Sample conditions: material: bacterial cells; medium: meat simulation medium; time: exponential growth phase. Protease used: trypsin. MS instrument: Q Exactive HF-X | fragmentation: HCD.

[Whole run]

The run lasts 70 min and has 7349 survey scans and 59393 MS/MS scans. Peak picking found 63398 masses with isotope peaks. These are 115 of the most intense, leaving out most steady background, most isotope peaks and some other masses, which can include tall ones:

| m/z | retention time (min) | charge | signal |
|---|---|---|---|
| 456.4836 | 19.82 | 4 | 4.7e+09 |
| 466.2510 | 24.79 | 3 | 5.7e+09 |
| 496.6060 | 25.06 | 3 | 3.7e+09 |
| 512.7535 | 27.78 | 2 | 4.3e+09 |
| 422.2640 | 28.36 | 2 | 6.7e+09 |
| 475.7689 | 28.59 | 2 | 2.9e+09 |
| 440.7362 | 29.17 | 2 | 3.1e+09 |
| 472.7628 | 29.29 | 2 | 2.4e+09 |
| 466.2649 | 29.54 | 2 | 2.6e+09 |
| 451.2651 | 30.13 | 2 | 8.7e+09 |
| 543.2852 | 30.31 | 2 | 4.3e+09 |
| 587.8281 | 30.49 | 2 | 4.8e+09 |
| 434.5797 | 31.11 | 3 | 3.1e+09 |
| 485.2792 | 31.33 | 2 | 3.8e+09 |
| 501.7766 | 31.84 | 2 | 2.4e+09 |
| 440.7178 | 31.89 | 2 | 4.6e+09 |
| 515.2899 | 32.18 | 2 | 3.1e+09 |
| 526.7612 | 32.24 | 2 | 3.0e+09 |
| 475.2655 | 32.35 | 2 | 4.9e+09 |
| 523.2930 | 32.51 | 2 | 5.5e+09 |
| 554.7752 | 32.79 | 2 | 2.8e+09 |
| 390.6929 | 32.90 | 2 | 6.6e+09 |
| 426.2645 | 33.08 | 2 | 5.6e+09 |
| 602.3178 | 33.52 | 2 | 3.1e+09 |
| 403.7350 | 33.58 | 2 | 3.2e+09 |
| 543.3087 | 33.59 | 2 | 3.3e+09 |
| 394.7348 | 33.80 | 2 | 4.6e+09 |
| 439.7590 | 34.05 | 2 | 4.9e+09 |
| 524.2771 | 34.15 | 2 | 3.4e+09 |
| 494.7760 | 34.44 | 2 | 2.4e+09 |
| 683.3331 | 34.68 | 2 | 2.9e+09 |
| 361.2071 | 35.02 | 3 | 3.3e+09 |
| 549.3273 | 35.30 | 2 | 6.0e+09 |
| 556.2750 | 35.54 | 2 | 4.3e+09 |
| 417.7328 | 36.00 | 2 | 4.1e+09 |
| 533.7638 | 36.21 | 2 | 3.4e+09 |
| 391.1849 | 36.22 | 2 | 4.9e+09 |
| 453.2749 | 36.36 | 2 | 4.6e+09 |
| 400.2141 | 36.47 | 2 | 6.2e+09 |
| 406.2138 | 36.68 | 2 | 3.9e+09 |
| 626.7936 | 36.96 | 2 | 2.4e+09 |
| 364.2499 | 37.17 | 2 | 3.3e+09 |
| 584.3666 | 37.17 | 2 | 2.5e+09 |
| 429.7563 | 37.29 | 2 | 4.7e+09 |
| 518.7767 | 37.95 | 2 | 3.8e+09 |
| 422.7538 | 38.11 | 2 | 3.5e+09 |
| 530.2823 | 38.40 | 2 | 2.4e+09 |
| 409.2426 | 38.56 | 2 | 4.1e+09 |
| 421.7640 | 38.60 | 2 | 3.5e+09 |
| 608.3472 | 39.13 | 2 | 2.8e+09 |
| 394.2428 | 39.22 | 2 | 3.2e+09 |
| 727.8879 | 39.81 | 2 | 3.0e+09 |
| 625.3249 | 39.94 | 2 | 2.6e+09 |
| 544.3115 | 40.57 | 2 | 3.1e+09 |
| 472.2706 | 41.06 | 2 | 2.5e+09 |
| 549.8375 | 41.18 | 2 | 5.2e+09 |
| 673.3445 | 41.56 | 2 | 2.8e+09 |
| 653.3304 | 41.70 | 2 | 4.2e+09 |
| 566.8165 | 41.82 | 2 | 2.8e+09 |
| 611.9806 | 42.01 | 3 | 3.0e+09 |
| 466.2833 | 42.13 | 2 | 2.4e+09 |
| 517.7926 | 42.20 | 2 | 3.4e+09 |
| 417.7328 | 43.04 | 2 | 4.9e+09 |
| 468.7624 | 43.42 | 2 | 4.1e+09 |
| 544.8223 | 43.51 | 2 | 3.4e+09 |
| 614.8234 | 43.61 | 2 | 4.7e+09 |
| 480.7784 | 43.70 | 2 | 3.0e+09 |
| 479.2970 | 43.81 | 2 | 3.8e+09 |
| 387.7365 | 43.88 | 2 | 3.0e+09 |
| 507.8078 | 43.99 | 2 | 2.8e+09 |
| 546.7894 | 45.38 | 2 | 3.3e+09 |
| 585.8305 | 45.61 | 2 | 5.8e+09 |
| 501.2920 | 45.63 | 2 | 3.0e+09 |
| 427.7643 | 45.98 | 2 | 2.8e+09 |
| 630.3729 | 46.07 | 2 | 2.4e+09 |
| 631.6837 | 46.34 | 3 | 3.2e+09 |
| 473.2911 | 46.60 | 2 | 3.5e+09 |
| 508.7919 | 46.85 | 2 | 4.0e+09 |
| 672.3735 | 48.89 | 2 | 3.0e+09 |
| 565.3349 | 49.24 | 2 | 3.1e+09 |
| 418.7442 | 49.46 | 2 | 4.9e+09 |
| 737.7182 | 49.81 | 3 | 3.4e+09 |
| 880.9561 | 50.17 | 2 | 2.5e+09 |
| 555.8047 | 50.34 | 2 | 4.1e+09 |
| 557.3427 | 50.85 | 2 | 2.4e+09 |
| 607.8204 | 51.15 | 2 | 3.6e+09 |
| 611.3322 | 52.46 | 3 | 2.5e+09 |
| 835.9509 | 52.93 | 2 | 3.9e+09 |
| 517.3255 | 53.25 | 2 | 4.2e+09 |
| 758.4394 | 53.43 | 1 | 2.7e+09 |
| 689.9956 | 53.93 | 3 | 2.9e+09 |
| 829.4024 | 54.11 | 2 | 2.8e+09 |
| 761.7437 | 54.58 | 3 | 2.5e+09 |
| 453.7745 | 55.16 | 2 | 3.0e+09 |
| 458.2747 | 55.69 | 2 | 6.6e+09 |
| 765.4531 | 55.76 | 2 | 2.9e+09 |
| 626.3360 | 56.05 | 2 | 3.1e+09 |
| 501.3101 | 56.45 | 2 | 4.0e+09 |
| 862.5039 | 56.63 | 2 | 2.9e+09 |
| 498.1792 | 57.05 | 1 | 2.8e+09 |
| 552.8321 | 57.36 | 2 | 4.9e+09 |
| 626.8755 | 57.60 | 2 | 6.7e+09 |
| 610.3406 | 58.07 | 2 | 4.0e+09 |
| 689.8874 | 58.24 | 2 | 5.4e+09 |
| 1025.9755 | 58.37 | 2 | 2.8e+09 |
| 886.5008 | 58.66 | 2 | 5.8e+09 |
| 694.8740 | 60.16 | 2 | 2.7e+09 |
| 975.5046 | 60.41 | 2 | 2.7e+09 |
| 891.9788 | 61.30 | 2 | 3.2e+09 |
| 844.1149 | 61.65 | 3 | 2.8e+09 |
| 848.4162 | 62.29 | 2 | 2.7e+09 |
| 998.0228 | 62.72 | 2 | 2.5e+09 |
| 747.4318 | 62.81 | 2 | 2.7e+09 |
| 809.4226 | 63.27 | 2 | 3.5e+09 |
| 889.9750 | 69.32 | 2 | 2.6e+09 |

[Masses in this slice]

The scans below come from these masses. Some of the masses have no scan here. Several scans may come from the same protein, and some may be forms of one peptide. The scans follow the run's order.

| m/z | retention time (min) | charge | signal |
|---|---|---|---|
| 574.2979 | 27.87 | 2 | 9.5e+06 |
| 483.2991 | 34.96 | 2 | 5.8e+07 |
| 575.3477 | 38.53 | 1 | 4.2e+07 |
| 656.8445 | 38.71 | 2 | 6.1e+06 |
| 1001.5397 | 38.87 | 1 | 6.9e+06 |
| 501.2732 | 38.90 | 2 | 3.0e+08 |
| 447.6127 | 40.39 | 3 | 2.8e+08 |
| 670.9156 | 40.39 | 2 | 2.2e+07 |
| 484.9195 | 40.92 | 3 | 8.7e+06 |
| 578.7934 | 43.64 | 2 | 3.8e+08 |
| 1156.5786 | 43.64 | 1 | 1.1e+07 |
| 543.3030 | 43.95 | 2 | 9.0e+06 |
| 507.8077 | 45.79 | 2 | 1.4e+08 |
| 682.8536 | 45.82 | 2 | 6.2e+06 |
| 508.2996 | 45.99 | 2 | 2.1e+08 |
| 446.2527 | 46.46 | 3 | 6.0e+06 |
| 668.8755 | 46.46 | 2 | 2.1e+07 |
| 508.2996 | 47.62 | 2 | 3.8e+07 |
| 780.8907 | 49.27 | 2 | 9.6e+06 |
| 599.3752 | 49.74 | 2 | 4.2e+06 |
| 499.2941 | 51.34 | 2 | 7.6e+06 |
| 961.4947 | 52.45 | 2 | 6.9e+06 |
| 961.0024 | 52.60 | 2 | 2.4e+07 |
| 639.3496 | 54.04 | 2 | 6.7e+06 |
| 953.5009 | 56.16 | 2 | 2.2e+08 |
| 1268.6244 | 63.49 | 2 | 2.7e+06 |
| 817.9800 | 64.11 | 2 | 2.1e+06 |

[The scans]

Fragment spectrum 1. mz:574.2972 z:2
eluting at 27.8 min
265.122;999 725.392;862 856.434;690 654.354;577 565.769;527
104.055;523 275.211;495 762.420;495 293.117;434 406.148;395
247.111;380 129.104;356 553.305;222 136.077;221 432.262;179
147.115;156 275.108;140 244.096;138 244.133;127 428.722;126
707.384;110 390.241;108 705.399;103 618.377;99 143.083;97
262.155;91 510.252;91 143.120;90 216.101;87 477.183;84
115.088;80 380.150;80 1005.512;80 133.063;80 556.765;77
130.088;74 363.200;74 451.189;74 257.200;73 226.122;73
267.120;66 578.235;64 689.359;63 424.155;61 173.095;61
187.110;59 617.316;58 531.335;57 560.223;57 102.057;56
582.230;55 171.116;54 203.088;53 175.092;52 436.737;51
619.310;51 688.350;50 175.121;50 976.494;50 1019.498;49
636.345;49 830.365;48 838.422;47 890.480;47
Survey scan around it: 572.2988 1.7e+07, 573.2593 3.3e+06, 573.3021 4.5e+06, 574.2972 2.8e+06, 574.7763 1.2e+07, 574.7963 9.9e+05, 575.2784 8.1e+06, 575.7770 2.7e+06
Proposed sequence: AAN(+0.98)QGSSVGISR - 0.95
Source protein: D-alanine--D-alanine ligase (ddl, A0A9Q3SWR8)
Explained peaks: a2 (115.088), b2 (143.083), y1 (175.121), y2 (262.155), y4 (432.262), y9-18^2 (436.737), y5 (531.335), y7 (705.399), y8 (762.420), y9 (890.480), y10 (1005.512)

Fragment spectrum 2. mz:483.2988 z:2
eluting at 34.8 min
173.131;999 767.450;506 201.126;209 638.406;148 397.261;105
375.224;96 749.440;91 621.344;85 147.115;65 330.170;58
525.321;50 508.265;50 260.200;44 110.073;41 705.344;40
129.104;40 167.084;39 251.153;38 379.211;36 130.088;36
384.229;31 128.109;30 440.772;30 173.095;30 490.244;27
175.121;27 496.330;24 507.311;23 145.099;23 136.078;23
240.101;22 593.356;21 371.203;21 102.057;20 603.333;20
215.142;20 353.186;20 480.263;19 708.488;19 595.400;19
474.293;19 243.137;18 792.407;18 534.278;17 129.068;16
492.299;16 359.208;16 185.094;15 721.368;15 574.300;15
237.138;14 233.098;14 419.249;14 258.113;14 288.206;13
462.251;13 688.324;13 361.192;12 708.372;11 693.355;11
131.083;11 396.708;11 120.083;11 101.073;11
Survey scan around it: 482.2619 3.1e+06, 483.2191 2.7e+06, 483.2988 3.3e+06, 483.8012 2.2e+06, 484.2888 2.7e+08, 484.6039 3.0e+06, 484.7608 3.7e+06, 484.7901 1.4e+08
Proposed sequence: EQIVHVLK - 0.80; else EQIVVHLK - 0.10
The order of two neighbouring residues is in doubt.
Source protein: Ribonuclease P protein component (rnpA, A0A9Q3XSP3), if the peptide is right
Explained peaks, taking the likeliest candidate: imm(Q) (101.073), a1 (102.057), imm(H) (110.073), y1-18 (129.104), y1-17 (130.088), y1 (147.115), b2-18 (240.101), b2 (258.113), y2 (260.200), b3-18 (353.186), precursor-18^2 (474.293), y4 (496.330), y5 (595.400), y6 (708.488)
Likely interfering peptide: SIELQHLK, charge 2, m/z 484.29; its peaks: b2 (201.126), b3 (330.170), y3 (397.261), y4 (525.321), y5 (638.406), b6 (708.372), y6 (767.450)

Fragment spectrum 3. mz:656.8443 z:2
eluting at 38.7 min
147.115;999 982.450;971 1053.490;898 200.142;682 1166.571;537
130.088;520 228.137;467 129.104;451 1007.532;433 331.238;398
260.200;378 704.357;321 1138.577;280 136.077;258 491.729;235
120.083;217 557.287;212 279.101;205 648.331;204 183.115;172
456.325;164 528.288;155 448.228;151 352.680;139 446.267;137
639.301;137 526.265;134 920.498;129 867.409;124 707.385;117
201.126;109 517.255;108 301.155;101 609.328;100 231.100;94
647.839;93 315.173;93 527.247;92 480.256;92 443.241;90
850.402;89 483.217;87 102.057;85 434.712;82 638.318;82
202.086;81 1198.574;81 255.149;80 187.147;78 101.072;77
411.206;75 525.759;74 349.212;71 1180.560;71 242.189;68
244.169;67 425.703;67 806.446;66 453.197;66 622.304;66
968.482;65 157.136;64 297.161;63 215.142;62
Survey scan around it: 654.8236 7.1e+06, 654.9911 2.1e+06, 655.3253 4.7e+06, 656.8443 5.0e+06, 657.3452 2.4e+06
Proposed sequence: RSAQNFYDAIK - 0.99
Source protein: D-alanine--D-alanine ligase (ddl, A0A9Q3SWR8)
Explained peaks: imm(Q) (101.072), imm(F) (120.083), y1-18 (129.104), y1-17 (130.088), imm(Y) (136.077), y1 (147.115), y2-18 (242.189), y2 (260.200), int(YD) (279.101), y3 (331.238), b6^2 (352.680), b7-17^2 (425.703), b4 (443.241), y4 (446.267), b8-17^2 (483.217), b8^2 (491.729), y9-18^2 (526.265), b9^2 (527.247), b5 (557.287), y5 (609.328), precursor-18^2 (647.839), precursor-17^2 (648.331), b6 (704.357), b7-17 (850.402), b8 (982.450), b9 (1053.490), y10-18 (1138.577), b10 (1166.571)

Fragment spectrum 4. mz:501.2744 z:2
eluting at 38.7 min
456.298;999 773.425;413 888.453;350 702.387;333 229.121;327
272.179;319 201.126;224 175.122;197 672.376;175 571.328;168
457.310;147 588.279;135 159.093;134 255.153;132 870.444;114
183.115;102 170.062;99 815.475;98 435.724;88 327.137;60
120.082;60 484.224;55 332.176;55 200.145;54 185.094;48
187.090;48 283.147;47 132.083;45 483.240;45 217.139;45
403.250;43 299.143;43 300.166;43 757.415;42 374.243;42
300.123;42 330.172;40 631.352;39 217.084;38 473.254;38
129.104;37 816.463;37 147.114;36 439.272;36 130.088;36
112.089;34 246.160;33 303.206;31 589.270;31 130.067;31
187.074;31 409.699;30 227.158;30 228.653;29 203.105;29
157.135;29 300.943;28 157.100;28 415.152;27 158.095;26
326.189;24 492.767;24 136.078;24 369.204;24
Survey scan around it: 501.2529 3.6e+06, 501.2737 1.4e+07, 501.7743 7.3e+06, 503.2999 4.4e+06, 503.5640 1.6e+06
Proposed sequence: IDTTDPLAR - 0.99
Source protein: D-alanine--D-alanine ligase (ddl, A0A9Q3SWR8)
Explained peaks: imm(R-17) (112.089), y1-17 (158.095), y1 (175.122), int(TT-18) (185.094), a2 (201.126), int(TT) (203.105), int(DT) (217.084), y4^2 (228.653), b2 (229.121), y2 (246.160), b3 (330.172), y8-18^2 (435.724), y4-17 (439.272), y4 (456.298), y5 (571.328), y6 (672.376), y7 (773.425), y8-18 (870.444), y8 (888.453)
Likely interfering peptide: WIAEQAGVK, charge 2, m/z 501.28; its peaks: y1 (147.114), y3 (303.206), y4 (374.243), y6 (631.352), y7 (702.387), y8 (815.475)

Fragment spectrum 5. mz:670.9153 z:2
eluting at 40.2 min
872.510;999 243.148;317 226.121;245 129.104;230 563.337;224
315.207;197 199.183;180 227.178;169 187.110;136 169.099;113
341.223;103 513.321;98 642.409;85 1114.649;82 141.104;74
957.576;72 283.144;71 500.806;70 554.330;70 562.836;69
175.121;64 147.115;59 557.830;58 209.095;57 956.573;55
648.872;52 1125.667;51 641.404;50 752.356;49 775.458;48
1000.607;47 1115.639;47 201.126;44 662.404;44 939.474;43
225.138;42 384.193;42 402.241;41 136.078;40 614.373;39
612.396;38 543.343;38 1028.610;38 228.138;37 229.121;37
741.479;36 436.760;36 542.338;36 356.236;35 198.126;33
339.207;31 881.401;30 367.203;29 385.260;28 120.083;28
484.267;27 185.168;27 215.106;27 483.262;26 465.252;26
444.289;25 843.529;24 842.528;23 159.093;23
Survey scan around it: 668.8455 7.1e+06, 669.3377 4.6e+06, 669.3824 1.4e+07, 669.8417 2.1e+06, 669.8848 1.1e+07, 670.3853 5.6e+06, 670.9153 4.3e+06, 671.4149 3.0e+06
Proposed sequence: LLNKPYVGAPLR - 0.99
Source protein: D-alanine--D-alanine ligase (ddl, A0A9Q3SWR8)
Explained peaks: imm(Y) (136.078), int(AP-28) (141.104), int(AP) (169.099), y1 (175.121), a2 (199.183), int(GAP) (226.121), b2 (227.178), int(LN) (228.138), int(NK) (243.148), int(GAPL) (339.207), b3 (341.223), int(LNK) (356.236), y3 (385.260), y8^2 (436.760), y9^2 (500.806), y5 (513.321), y10^2 (557.830), y6 (612.396), y11^2 (614.373), precursor-17^2 (662.404), y7 (775.458), y8 (872.510), b9 (956.573), y9 (1000.607), y10 (1114.649)

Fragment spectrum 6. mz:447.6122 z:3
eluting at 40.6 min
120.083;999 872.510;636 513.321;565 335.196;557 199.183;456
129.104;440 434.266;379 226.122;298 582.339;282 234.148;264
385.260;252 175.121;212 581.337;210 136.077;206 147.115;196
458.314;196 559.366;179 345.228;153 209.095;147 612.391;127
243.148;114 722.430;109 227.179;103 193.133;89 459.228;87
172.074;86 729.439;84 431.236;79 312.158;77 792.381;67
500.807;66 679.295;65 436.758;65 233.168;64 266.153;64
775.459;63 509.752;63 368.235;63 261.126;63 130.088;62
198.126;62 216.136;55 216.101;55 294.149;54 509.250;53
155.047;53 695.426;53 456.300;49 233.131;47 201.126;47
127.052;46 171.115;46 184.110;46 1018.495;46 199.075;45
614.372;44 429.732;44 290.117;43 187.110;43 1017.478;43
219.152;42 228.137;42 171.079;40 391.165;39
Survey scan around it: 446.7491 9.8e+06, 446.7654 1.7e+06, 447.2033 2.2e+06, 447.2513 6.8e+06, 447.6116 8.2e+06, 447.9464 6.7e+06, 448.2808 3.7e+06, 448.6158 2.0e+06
The same neutral mass as scan 5, at another charge and at about the same time. Recurring here: that scan's y3, y5, y6, y7, y8, y8^2, y9^2 and y11^2.
Proposed sequence: LLNKPYVGAPLR - 0.99
Source protein: D-alanine--D-alanine ligase (ddl, A0A9Q3SWR8)
Explained peaks: imm(Y) (136.077), y1 (175.121), y3^2 (193.133), a2 (199.183), int(GAP) (226.122), b2 (227.179), int(VGA) (228.137), y3-17 (368.235), y3 (385.260), b8-18^2 (434.266), y8^2 (436.758), y4 (456.300), y9^2 (500.807), y5 (513.321), y6 (612.391), y11^2 (614.372), b6 (729.439), y7 (775.459), y8 (872.510)

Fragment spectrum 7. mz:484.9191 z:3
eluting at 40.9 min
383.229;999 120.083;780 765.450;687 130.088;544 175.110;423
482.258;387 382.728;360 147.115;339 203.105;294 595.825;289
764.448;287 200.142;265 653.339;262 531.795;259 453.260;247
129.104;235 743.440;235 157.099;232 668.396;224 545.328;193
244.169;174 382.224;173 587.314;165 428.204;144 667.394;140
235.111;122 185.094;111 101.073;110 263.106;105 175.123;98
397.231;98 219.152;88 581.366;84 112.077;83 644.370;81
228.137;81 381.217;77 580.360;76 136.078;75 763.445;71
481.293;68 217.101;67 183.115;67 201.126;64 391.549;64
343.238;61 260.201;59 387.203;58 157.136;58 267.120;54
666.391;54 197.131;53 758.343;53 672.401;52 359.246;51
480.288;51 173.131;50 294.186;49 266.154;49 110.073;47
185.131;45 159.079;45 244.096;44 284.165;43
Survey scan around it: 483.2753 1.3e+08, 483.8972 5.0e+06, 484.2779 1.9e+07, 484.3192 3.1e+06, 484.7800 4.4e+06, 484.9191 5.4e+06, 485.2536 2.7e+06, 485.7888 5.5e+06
Proposed sequence: FDQVGSYLRPDR - 0.85; else none of these - 0.15
Source protein: Methionine synthase II (Cobalamin-independent) (C122C_1495, A0A9Q3XS66)
Explained peaks: imm(Q) (101.073), imm(F) (120.083), imm(Y) (136.078), y1 (175.123), a2 (235.111), b2 (263.106), y3 (387.203), y8^2 (482.258), y9^2 (531.795), y10-17^2 (587.314), y10^2 (595.825), y11^2 (653.339)

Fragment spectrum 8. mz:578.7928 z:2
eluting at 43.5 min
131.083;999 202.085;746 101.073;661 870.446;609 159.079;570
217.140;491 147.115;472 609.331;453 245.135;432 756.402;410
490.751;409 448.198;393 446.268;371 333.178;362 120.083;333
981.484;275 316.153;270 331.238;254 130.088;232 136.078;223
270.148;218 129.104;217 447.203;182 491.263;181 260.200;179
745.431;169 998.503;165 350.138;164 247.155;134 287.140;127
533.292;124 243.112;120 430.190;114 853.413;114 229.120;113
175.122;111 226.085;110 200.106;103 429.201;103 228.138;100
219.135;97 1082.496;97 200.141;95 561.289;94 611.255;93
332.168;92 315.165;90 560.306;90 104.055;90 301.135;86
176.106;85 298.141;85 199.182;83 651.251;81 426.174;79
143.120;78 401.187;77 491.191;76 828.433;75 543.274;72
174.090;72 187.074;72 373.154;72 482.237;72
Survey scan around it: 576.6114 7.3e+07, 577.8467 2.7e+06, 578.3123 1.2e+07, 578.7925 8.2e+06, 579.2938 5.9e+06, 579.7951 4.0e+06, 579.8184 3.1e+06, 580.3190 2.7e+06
Compared with scan 3, the neutral mass is about 156.10 Da lighter. The peaks in common include scan 3's y1, y2, y3, y4 and y5. Moved by the same mass: scan 3's b4 to 287.140 (b3 here), b5 to 401.187 (b4 here).
Proposed sequence: SAQNFYDAIK - 0.99
Source protein: D-alanine--D-alanine ligase (ddl, A0A9Q3SWR8)
Explained peaks: imm(Q) (101.073), imm(F) (120.083), y1-18 (129.104), y1-17 (130.088), a2 (131.083), imm(Y) (136.078), y1 (147.115), b2 (159.079), int(DA) (187.074), int(AQ) (200.106), int(QN) (243.112), y2 (260.200), b3 (287.140), y3 (331.238), int(YDA) (350.138), b4 (401.187), int(FYD) (426.174), y4 (446.268), y8-18^2 (490.751), y5 (609.331), y6 (756.402), y7-17 (853.413), y7 (870.446), y8-17 (981.484), y8 (998.503)

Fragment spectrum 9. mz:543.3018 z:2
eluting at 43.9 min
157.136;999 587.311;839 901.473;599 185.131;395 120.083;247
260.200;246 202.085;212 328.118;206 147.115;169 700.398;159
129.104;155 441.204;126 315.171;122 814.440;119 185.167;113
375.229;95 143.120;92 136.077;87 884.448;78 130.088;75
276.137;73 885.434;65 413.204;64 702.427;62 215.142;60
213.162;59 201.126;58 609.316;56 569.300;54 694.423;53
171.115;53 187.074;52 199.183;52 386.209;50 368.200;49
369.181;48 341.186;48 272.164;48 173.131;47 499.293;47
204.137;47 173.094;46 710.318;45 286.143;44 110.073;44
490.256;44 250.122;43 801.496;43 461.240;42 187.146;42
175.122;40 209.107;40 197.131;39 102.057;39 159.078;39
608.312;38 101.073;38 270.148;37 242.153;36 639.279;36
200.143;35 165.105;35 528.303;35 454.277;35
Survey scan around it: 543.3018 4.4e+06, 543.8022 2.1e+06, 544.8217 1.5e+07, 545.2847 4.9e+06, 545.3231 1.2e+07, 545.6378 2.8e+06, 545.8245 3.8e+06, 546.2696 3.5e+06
Proposed sequence: ALSNLPDDLK - 0.99
Source protein: Methionine synthase II (Cobalamin-independent) (C122C_1495, A0A9Q3XS66)
Explained peaks: y1-18 (129.104), y1-17 (130.088), y1 (147.115), a2 (157.136), int(LS-28) (173.131), b2 (185.131), int(LS) (201.126), int(SN) (202.085), y2 (260.200), b3 (272.164), int(LSN) (315.171), int(PDD) (328.118), b4-18 (368.200), b4-17 (369.181), y3 (375.229), b4 (386.209), int(LPDD) (441.204), y4 (490.256), b5 (499.293), y5-18 (569.300), y5 (587.311), y6 (700.398), y7 (814.440), y8-17 (884.448), y8 (901.473)

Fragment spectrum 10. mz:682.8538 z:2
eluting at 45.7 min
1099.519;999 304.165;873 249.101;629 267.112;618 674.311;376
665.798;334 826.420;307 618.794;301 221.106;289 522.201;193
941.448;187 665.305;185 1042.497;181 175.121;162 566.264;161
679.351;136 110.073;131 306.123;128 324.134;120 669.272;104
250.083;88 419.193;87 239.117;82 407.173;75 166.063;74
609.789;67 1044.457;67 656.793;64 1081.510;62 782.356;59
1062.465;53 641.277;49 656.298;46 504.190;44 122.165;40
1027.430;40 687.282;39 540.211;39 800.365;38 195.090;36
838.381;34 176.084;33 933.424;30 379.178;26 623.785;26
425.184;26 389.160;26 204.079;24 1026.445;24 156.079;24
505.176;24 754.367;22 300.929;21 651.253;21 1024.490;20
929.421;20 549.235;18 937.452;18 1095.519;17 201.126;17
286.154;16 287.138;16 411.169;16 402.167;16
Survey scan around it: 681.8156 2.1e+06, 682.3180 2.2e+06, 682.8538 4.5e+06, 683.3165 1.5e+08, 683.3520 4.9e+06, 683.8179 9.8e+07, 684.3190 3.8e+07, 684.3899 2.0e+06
Proposed sequence: VGLSAVTDGEFNR - 0.30; else none of these - 0.70
Source protein: Methionine synthase II (Cobalamin-independent) (C122C_1495, A0A9Q3XS66), if the peptide is right
Explained peaks: y1 (175.121), y7-17^2 (411.169), y7 (838.381), y8 (937.452), y10 (1095.519)

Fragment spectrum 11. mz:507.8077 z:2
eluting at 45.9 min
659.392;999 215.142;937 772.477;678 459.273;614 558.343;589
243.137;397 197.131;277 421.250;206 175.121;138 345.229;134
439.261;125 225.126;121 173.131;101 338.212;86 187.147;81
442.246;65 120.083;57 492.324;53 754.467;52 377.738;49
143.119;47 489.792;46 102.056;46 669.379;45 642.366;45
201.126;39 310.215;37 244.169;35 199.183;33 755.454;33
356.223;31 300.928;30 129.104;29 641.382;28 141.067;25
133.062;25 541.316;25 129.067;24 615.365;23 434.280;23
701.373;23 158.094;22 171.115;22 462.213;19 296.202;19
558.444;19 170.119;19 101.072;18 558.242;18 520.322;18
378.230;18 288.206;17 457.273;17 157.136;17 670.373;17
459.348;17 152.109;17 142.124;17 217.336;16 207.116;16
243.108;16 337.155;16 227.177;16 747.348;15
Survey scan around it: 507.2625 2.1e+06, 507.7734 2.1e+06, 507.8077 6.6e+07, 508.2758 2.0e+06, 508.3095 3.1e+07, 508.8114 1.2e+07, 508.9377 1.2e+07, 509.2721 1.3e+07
Proposed sequence: ELLTVNGIR - 0.99
Source protein: D-alanine--D-alanine ligase (ddl, A0A9Q3SWR8)
Explained peaks: a1 (102.056), int(GI-28) (143.119), y1-17 (158.094), int(GI) (171.115), int(TV-28) (173.131), y1 (175.121), int(LL-28) (199.183), int(TV) (201.126), a2 (215.142), b2-18 (225.126), int(LL) (227.177), b2 (243.137), y2 (288.206), b3-18 (338.212), y3 (345.229), b3 (356.223), y7-18^2 (377.738), y7-17^2 (378.230), y8-18^2 (434.280), b4-18 (439.261), y4-17 (442.246), b4 (457.273), y4 (459.273), y5-17 (541.316), y5 (558.343), y6-18 (641.382), y6-17 (642.366), y6 (659.392), y7-18 (754.467), y7-17 (755.454), y7 (772.477)

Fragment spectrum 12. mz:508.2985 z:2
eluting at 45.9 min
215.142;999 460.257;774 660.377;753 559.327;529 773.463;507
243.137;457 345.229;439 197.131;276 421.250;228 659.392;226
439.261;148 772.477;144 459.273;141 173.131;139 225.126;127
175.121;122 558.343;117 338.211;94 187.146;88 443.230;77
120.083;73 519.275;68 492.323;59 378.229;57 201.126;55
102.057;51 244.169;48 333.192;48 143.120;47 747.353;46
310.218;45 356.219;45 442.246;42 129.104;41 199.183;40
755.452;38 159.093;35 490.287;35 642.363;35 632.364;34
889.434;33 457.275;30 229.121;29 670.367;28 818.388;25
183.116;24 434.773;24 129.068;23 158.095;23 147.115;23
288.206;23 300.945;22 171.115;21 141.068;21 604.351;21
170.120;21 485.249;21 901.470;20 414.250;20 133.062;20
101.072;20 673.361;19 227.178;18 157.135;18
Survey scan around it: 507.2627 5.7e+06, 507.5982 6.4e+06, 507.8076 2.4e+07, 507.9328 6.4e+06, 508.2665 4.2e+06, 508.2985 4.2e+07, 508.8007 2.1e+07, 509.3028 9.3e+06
Against scan 11, the neutral mass is about 0.98 Da heavier. Recurring here: that scan's b2, b3, b4, y1, y2 and y3. Shifted by that mass: that scan's y4 to 460.257, y5 to 559.327, y6 to 660.377, y7 to 773.463.
Proposed sequence: ELLTVN(+0.98)GIR - 0.99
Source protein: D-alanine--D-alanine ligase (ddl, A0A9Q3SWR8)
Explained peaks: a1 (102.057), int(GI-28) (143.120), y1-17 (158.095), int(GI) (171.115), int(TV-28) (173.131), y1 (175.121), int(TV-18) (183.116), int(LL-28) (199.183), int(TV) (201.126), a2 (215.142), b2-18 (225.126), int(LL) (227.178), b2 (243.137), y2 (288.206), b3-18 (338.211), y3 (345.229), b3 (356.219), y7-18^2 (378.229), y8-18^2 (434.773), b4-18 (439.261), y4-18 (442.246), y4-17 (443.230), b4 (457.275), y4 (460.257), y5 (559.327), y6-18 (642.363), y6 (660.377), y7-18 (755.452), y7 (773.463)

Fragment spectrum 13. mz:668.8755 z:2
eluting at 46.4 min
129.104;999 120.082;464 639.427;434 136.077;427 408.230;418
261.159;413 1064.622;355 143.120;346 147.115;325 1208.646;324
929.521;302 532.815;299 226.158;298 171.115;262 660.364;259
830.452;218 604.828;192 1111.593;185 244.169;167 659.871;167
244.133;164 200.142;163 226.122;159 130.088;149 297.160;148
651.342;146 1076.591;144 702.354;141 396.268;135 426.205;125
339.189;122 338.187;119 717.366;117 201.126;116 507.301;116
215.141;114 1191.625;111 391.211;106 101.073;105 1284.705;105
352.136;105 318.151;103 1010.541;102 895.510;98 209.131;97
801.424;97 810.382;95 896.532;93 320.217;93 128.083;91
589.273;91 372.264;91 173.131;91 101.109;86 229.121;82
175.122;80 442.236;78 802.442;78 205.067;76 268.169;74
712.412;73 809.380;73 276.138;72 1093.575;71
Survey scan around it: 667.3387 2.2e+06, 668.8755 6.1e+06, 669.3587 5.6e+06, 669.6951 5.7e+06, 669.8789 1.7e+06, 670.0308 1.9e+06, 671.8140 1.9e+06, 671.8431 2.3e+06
Proposed sequence: KPTDFQLVFNK - 0.99
Source protein: Ribonuclease P protein component (rnpA, A0A9Q3XSP3)
Explained peaks: imm(Q) (101.073), a1 (101.109), imm(F) (120.082), y1-18 (129.104), y1-17 (130.088), y1 (147.115), b2-17 (209.131), b2 (226.158), y2-17 (244.133), y2 (261.159), int(FQ) (276.138), y3 (408.230), b4 (442.236), y4 (507.301), int(PTDFQ) (589.273), y10^2 (604.828), precursor-18^2 (659.871), precursor-17^2 (660.364), int(PTDFQL) (702.354), b6 (717.366), b7 (830.452), y7 (895.510), b8 (929.521), y8 (1010.541), b9 (1076.591), y9-18 (1093.575), y9 (1111.593), y10-17 (1191.625), y10 (1208.646)

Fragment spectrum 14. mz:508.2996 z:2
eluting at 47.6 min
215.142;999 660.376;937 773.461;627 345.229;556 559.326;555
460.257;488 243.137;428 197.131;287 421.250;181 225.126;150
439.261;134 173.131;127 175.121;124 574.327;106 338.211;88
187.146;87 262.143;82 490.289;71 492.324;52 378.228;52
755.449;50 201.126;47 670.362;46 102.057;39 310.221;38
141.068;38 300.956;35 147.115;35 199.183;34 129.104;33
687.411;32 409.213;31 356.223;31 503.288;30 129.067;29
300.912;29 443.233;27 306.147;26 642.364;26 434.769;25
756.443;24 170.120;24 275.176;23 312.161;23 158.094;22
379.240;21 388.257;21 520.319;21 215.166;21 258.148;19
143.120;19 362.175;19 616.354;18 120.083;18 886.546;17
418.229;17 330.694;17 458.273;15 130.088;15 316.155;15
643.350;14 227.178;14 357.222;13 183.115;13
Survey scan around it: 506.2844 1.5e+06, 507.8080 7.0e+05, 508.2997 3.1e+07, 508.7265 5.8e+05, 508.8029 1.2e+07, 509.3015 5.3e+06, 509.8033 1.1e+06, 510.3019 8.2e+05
The same precursor as scan 12, but 2 min later. Recurring here: that scan's b2, b3, y1, y3, y4, y5, y6 and y7.
Proposed sequence: ELLTVN(+0.98)GIR - 0.99
Source protein: D-alanine--D-alanine ligase (ddl, A0A9Q3SWR8)
Explained peaks: a1 (102.057), y1-17 (158.094), int(TV-28) (173.131), y1 (175.121), int(TV-18) (183.115), int(LL-28) (199.183), int(TV) (201.126), a2 (215.142), b2-18 (225.126), int(LL) (227.178), b2 (243.137), int(TVN(+0.98)) (316.155), y6^2 (330.694), b3-18 (338.211), y3 (345.229), b3 (356.223), y7-18^2 (378.228), y8-18^2 (434.769), b4-18 (439.261), y4-17 (443.233), y4 (460.257), y5 (559.326), y6-18 (642.364), y6-17 (643.350), y6 (660.376), y7-18 (755.449), y7 (773.461), y8 (886.546)

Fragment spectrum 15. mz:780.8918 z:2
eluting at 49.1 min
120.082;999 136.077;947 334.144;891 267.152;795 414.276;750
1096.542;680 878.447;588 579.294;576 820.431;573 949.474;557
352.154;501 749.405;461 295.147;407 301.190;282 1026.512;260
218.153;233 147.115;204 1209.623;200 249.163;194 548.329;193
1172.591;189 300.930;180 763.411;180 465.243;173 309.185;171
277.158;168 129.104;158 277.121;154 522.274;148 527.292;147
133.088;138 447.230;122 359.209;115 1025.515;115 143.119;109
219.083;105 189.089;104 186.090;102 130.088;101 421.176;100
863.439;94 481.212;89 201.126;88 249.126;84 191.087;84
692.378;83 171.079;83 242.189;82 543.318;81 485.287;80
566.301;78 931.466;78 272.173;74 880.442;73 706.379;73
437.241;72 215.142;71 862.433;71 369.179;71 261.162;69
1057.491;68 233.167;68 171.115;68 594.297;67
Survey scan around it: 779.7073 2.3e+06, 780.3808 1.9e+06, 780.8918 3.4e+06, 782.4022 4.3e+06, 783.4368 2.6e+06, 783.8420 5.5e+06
Proposed sequence: STYLFEGGYEPVAK - 0.99
Source protein: Methionine synthase II (Cobalamin-independent) (C122C_1495, A0A9Q3XS66)
Explained peaks: imm(F) (120.082), y1-18 (129.104), y1-17 (130.088), imm(Y) (136.077), int(VA-28) (143.119), y1 (147.115), b2-18 (171.079), int(VA) (171.115), b2 (189.089), y2-17 (201.126), y2 (218.153), int(LF-28) (233.167), int(FE-28) (249.126), int(YL-28) (249.163), int(LF) (261.162), int(FE) (277.121), int(YL) (277.158), b3-18 (334.144), b3 (352.154), y4 (414.276), a4 (437.241), b4-18 (447.230), b4 (465.243), y5 (543.318), b5-18 (594.297), y6 (706.379), y7 (763.411), y8 (820.431), y9-18 (931.466), y9 (949.474), y10 (1096.542), y11 (1209.623)

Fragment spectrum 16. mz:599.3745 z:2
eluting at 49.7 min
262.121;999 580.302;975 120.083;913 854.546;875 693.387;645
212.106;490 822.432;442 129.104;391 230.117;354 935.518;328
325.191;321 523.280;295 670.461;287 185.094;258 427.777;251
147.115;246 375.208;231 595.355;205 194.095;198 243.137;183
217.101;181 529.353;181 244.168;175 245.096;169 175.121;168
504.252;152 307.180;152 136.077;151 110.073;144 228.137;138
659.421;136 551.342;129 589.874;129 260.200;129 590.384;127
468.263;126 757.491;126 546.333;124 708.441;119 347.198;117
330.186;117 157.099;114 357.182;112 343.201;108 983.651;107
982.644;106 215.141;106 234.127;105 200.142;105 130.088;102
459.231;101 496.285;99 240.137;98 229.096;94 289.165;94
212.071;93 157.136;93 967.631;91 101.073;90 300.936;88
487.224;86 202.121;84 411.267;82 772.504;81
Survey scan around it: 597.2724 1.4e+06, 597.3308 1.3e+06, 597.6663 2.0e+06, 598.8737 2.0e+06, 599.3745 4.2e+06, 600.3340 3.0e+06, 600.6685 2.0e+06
Proposed sequence: QTIPSPTLVIK selected as M+1 - 0.99
Source protein: Methionine synthase II (Cobalamin-independent) (C122C_1495, A0A9Q3XS66)
Explained peaks: a1 (101.073), y1-18 (129.104), y1-17 (130.088), y1 (147.115), a2 (202.121), b2-18 (212.106), b2 (230.117), y2 (260.200), b3-18 (325.191), b3 (343.201), int(PTLV) (411.267), y8^2 (427.777), int(PSPTL) (496.285), precursor-18^2 (589.874), int(PSPTLV) (595.355), y6 (670.461), y7 (757.491), y8 (854.546), y9 (967.631)

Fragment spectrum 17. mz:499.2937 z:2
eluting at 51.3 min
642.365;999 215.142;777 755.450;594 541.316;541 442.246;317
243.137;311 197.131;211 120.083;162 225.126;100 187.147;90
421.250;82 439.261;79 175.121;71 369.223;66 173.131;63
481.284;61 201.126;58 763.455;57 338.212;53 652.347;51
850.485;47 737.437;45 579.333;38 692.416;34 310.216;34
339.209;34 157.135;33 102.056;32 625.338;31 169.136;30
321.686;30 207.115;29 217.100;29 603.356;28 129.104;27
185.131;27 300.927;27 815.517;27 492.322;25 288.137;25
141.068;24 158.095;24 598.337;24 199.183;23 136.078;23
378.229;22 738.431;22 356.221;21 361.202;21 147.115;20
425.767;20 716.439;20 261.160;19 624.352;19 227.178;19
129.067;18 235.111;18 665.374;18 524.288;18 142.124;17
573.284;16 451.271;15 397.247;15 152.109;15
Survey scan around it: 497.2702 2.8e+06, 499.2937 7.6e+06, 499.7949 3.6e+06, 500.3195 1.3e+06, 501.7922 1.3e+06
Relative to scan 11, the neutral mass is about 17.03 Da lighter. The peaks in common include scan 11's b2, b3 and y1. Shifted by that mass: that scan's y4 to 442.246, y5 to 541.316, y6 to 642.365, y7 to 755.450.
Proposed sequence: ELLTVN(-17.03)GIR - 0.70; else none of these - 0.30
Source protein: D-alanine--D-alanine ligase (ddl, A0A9Q3SWR8), if the peptide is right
Explained peaks: a1 (102.056), y1-17 (158.095), int(TV-28) (173.131), y1 (175.121), int(LL-28) (199.183), int(TV) (201.126), a2 (215.142), b2-18 (225.126), int(LL) (227.178), b2 (243.137), y6^2 (321.686), b3-18 (338.212), b3 (356.221), y7-18^2 (369.223), y7^2 (378.229), y8-18^2 (425.767), b4-18 (439.261), y4 (442.246), y5-17 (524.288), y5 (541.316), y6-18 (624.352), y6-17 (625.338), y6 (642.365), y7-18 (737.437), y7-17 (738.431), y7 (755.450)

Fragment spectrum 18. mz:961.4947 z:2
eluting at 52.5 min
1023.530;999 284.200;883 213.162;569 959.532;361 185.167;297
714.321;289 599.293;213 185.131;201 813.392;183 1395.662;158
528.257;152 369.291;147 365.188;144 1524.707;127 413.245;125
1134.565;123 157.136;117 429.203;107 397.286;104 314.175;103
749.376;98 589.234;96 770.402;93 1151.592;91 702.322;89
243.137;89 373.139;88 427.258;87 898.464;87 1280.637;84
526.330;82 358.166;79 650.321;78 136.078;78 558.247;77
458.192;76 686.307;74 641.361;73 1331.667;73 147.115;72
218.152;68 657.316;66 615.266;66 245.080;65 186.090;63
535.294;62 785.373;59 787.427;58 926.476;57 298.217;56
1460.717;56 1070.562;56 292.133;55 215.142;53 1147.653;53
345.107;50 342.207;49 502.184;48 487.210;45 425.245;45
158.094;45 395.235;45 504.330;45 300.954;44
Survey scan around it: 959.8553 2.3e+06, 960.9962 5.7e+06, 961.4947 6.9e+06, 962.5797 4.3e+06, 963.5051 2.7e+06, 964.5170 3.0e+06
Proposed sequence: VLALEDEQPIVDAYM(+15.99)AK selected as M+1 - 0.99
Source protein: D-alanine--D-alanine ligase (ddl, A0A9Q3SWR8)
Explained peaks: imm(Y) (136.078), y1 (147.115), int(LA-28) (157.136), int(LA) (185.131), a2 (185.167), b2 (213.162), int(LE-28) (215.142), y2 (218.152), int(LE) (243.137), int(ED) (245.080), b3 (284.200), int(LAL) (298.217), int(ALE) (314.175), int(LED) (358.166), y3 (365.188), a4 (369.291), int(DEQ) (373.139), b4 (397.286), int(PIVD) (425.245), int(LALE) (427.258), int(ALED) (429.203), int(LEDE) (487.210), int(EDEQ) (502.184), b5 (526.330), y4 (528.257), y5-64 (535.294), y5 (599.293), b6 (641.361), y6-64 (650.321), y6 (714.321), b7 (770.402), y7 (813.392), b8 (898.464), y8 (926.476), y9-64 (959.532), y9 (1023.530), y10-17 (1134.565), y10 (1151.592), y11 (1280.637), y12-64 (1331.667), y12 (1395.662), y13-64 (1460.717), y13 (1524.707)

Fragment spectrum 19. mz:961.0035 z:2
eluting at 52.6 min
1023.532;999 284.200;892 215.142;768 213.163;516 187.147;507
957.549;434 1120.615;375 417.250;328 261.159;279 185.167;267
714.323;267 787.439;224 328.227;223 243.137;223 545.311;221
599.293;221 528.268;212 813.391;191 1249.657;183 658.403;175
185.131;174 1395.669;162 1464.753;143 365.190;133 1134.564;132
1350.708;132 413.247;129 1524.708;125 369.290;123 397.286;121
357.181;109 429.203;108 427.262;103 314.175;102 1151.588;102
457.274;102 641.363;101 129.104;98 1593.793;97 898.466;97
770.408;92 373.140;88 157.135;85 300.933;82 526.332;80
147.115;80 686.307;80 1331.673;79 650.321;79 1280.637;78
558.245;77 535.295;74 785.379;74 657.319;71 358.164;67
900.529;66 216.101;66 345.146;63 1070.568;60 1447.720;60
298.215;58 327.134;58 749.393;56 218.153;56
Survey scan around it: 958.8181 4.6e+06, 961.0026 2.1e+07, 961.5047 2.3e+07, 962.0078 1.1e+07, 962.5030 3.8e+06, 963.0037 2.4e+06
Proposed sequence: unknown

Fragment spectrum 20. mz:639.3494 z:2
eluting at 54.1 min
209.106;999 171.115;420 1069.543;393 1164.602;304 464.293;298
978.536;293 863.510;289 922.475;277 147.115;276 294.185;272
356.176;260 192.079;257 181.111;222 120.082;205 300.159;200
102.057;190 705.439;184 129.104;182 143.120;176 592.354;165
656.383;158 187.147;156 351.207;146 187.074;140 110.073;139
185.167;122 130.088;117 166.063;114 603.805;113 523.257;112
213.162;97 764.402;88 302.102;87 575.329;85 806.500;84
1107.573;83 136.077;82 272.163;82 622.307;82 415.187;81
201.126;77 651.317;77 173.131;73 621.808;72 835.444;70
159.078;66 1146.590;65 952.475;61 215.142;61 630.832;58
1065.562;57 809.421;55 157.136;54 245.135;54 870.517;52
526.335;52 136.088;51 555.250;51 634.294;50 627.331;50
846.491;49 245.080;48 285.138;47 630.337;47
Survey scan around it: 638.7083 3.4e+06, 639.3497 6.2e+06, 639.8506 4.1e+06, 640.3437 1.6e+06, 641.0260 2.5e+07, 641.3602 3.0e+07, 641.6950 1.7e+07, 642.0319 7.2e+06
Proposed sequence: LGEDGTLQGLFK - 0.99
Source protein: D-alanine--D-alanine ligase (ddl, A0A9Q3SWR8)
Explained peaks: imm(E) (102.057), imm(F) (120.082), y1-18 (129.104), y1-17 (130.088), a2 (143.120), y1 (147.115), b2 (171.115), a3 (272.163), y2 (294.185), b3 (300.159), int(GED) (302.102), b4 (415.187), y4 (464.293), b6-18 (555.250), y5-17 (575.329), y5 (592.354), precursor-18^2 (630.337), precursor-17^2 (630.832), y6 (705.439), y8 (863.510), y9 (978.536), y10 (1107.573), y11-18 (1146.590), y11 (1164.602)

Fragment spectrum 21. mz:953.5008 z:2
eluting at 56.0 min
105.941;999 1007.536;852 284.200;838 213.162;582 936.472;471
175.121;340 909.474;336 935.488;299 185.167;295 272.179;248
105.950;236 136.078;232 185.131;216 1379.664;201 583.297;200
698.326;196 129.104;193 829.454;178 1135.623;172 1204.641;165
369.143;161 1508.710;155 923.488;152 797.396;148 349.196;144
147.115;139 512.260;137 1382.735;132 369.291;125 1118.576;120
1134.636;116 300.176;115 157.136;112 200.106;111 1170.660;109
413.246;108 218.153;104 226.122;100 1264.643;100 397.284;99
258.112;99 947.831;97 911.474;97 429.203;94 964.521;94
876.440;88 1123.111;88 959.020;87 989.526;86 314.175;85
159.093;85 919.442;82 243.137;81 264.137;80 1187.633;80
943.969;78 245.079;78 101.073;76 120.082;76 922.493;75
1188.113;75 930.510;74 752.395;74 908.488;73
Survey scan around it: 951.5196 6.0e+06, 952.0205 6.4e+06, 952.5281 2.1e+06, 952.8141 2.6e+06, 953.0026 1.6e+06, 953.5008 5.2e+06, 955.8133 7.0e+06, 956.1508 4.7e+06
Proposed sequence: VLALEDEQPIVDAYMAK selected as M+1 - 0.99
Source protein: D-alanine--D-alanine ligase (ddl, A0A9Q3SWR8)
Explained peaks: imm(Q) (101.073), y1-18 (129.104), imm(Y) (136.078), y1 (147.115), int(LA-28) (157.136), int(LA) (185.131), a2 (185.167), b2 (213.162), y2 (218.153), int(QP) (226.122), int(LE) (243.137), int(ED) (245.079), int(EQ) (258.112), b3 (284.200), int(ALE) (314.175), y3 (349.196), a4 (369.291), b4 (397.284), int(ALED) (429.203), y4 (512.260), y5 (583.297), y6 (698.326), b7-18 (752.395), y7 (797.396), y9-18 (989.526), y9 (1007.536), y10-17 (1118.576), y11 (1264.643), y12 (1379.664), y13 (1508.710)

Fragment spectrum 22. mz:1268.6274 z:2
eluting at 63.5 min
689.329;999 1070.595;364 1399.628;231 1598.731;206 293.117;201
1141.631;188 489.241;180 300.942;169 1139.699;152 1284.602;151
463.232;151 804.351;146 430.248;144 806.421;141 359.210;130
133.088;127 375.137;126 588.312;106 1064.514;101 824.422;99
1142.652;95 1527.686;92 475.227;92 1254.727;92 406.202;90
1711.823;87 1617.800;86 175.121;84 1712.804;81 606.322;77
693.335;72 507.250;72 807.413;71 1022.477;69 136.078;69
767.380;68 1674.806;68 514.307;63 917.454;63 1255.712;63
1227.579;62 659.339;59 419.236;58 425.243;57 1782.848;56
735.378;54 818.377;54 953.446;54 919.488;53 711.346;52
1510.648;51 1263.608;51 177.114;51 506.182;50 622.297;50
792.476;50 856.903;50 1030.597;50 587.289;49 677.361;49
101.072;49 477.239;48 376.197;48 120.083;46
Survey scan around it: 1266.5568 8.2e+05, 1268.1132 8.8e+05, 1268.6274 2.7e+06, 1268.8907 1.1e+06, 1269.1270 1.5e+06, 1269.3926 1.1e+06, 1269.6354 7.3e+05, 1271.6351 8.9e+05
Proposed sequence: YEITVFAIAQN(+0.98)GYFLDPESSNR selected as M+1 - 0.90
Source protein: D-alanine--D-alanine ligase (ddl, A0A9Q3SWR8)
Explained peaks: imm(Q) (101.072), imm(F) (120.083), imm(Y) (136.078), y1 (175.121), b2 (293.117), y3 (376.197), b3 (406.202), int(TVFA) (419.236), y4 (463.232), b4-18 (489.241), b4 (507.250), b5-18 (588.312), b5 (606.322), y6 (689.329), b6-18 (735.378), y7 (804.351), b7-18 (806.421), b7 (824.422), y9 (1064.514), y10 (1227.579), y11 (1284.602), y12 (1399.628), y13-17 (1510.648), y13 (1527.686), y14 (1598.731), y15 (1711.823), y16 (1782.848)

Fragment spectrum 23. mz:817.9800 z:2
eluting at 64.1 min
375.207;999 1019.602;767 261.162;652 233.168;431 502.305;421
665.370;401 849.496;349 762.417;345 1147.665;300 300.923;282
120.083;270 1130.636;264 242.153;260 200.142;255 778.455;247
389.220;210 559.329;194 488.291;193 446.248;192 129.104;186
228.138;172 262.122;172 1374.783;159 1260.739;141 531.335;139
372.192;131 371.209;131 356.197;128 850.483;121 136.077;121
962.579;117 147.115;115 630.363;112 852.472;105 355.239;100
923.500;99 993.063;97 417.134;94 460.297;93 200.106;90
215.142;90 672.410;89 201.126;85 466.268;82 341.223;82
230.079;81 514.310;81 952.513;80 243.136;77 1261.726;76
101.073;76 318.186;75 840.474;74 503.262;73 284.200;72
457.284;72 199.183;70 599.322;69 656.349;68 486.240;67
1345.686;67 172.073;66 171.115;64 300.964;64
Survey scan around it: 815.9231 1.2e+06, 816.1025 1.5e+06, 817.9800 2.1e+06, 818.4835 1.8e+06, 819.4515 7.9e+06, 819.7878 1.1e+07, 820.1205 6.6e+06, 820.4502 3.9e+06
Proposed sequence: IFNLQGLALYLQNK - 0.99
Source protein: HTH cro/C1-type domain-containing protein (C122C_0042, A0ABP2B8B0)
Explained peaks: imm(Q) (101.073), imm(F) (120.083), y1-18 (129.104), imm(Y) (136.077), y1 (147.115), int(GL) (171.115), int(NL-28) (200.142), int(NL) (228.138), a2 (233.168), int(LQ) (242.153), b2 (261.162), int(FN) (262.122), int(GLAL) (355.239), int(NLQ) (356.197), y3-18 (371.209), y3-17 (372.192), b3 (375.207), y3 (389.220), a4 (460.297), b4 (488.291), y4 (502.305), b5-17 (599.322), b6-17 (656.349), y5 (665.370), y6 (778.455), b8-17 (840.474), y7 (849.496), y8 (962.579), y9 (1019.602), y10-17 (1130.636), y10 (1147.665), y11 (1260.739), b12 (1374.783)

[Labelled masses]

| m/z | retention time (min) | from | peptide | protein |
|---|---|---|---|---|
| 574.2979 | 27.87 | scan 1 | AAN(+0.98)QGSSVGISR | ddl |
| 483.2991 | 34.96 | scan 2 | EQIVHVLK (uncertain) | rnpA, if the peptide is right |
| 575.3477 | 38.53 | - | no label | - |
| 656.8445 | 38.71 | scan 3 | RSAQNFYDAIK | ddl |
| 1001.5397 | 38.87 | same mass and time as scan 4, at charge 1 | IDTTDPLAR | ddl |
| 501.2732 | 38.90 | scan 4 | IDTTDPLAR | ddl |
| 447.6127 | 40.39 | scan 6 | LLNKPYVGAPLR | ddl |
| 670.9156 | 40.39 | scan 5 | LLNKPYVGAPLR | ddl |
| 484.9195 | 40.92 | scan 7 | FDQVGSYLRPDR | Methionine synthase II (Cobalamin-independent) (A0A9Q3XS66) |
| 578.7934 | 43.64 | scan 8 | SAQNFYDAIK | ddl |
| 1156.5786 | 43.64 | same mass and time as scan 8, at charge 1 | SAQNFYDAIK | ddl |
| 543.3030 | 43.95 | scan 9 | ALSNLPDDLK | Methionine synthase II (Cobalamin-independent) (A0A9Q3XS66) |
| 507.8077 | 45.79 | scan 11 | ELLTVNGIR | ddl |
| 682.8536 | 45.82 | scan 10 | VGLSAVTDGEFNR (only a guess) | Methionine synthase II (Cobalamin-independent) (A0A9Q3XS66), if the peptide is right |
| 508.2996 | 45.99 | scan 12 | ELLTVN(+0.98)GIR | ddl |
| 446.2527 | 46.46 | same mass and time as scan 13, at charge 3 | KPTDFQLVFNK | rnpA |
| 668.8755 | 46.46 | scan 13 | KPTDFQLVFNK | rnpA |
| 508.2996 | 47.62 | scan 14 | ELLTVN(+0.98)GIR | ddl |
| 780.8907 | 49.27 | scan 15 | STYLFEGGYEPVAK | Methionine synthase II (Cobalamin-independent) (A0A9Q3XS66) |
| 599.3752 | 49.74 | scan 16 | QTIPSPTLVIK selected as M+1 | Methionine synthase II (Cobalamin-independent) (A0A9Q3XS66) |
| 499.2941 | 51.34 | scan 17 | ELLTVN(-17.03)GIR (uncertain) | ddl, if the peptide is right |
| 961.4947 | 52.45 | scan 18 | VLALEDEQPIVDAYM(+15.99)AK selected as M+1 | ddl |
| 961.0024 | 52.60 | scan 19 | no label | - |
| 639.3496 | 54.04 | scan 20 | LGEDGTLQGLFK | ddl |
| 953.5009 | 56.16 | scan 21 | VLALEDEQPIVDAYMAK selected as M+1 | ddl |
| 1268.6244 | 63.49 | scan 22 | YEITVFAIAQN(+0.98)GYFLDPESSNR selected as M+1 | ddl |
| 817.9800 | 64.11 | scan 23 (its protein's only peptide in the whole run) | IFNLQGLALYLQNK | HTH cro/C1-type domain-containing protein (A0ABP2B8B0) (rests on one peptide) |

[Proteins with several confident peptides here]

- Scans 1, 3, 4, 5, 6, 8, 11, 12, 14, 18, 20, 21 and 22: 9 peptides of D-alanine--D-alanine ligase (ddl, A0A9Q3SWR8). These scans cover residues 22-32, 37-84, 105-128, 141-149 and 181-192 of its 377 residues. Scan 17 may belong here too.
- Scans 7, 9, 15 and 16: 4 peptides of Methionine synthase II (Cobalamin-independent) (C122C_1495, A0A9Q3XS66). These scans cover residues 12-23, 139-149, 231-240 and 252-265 of its 374 residues. Scan 10 may belong here too.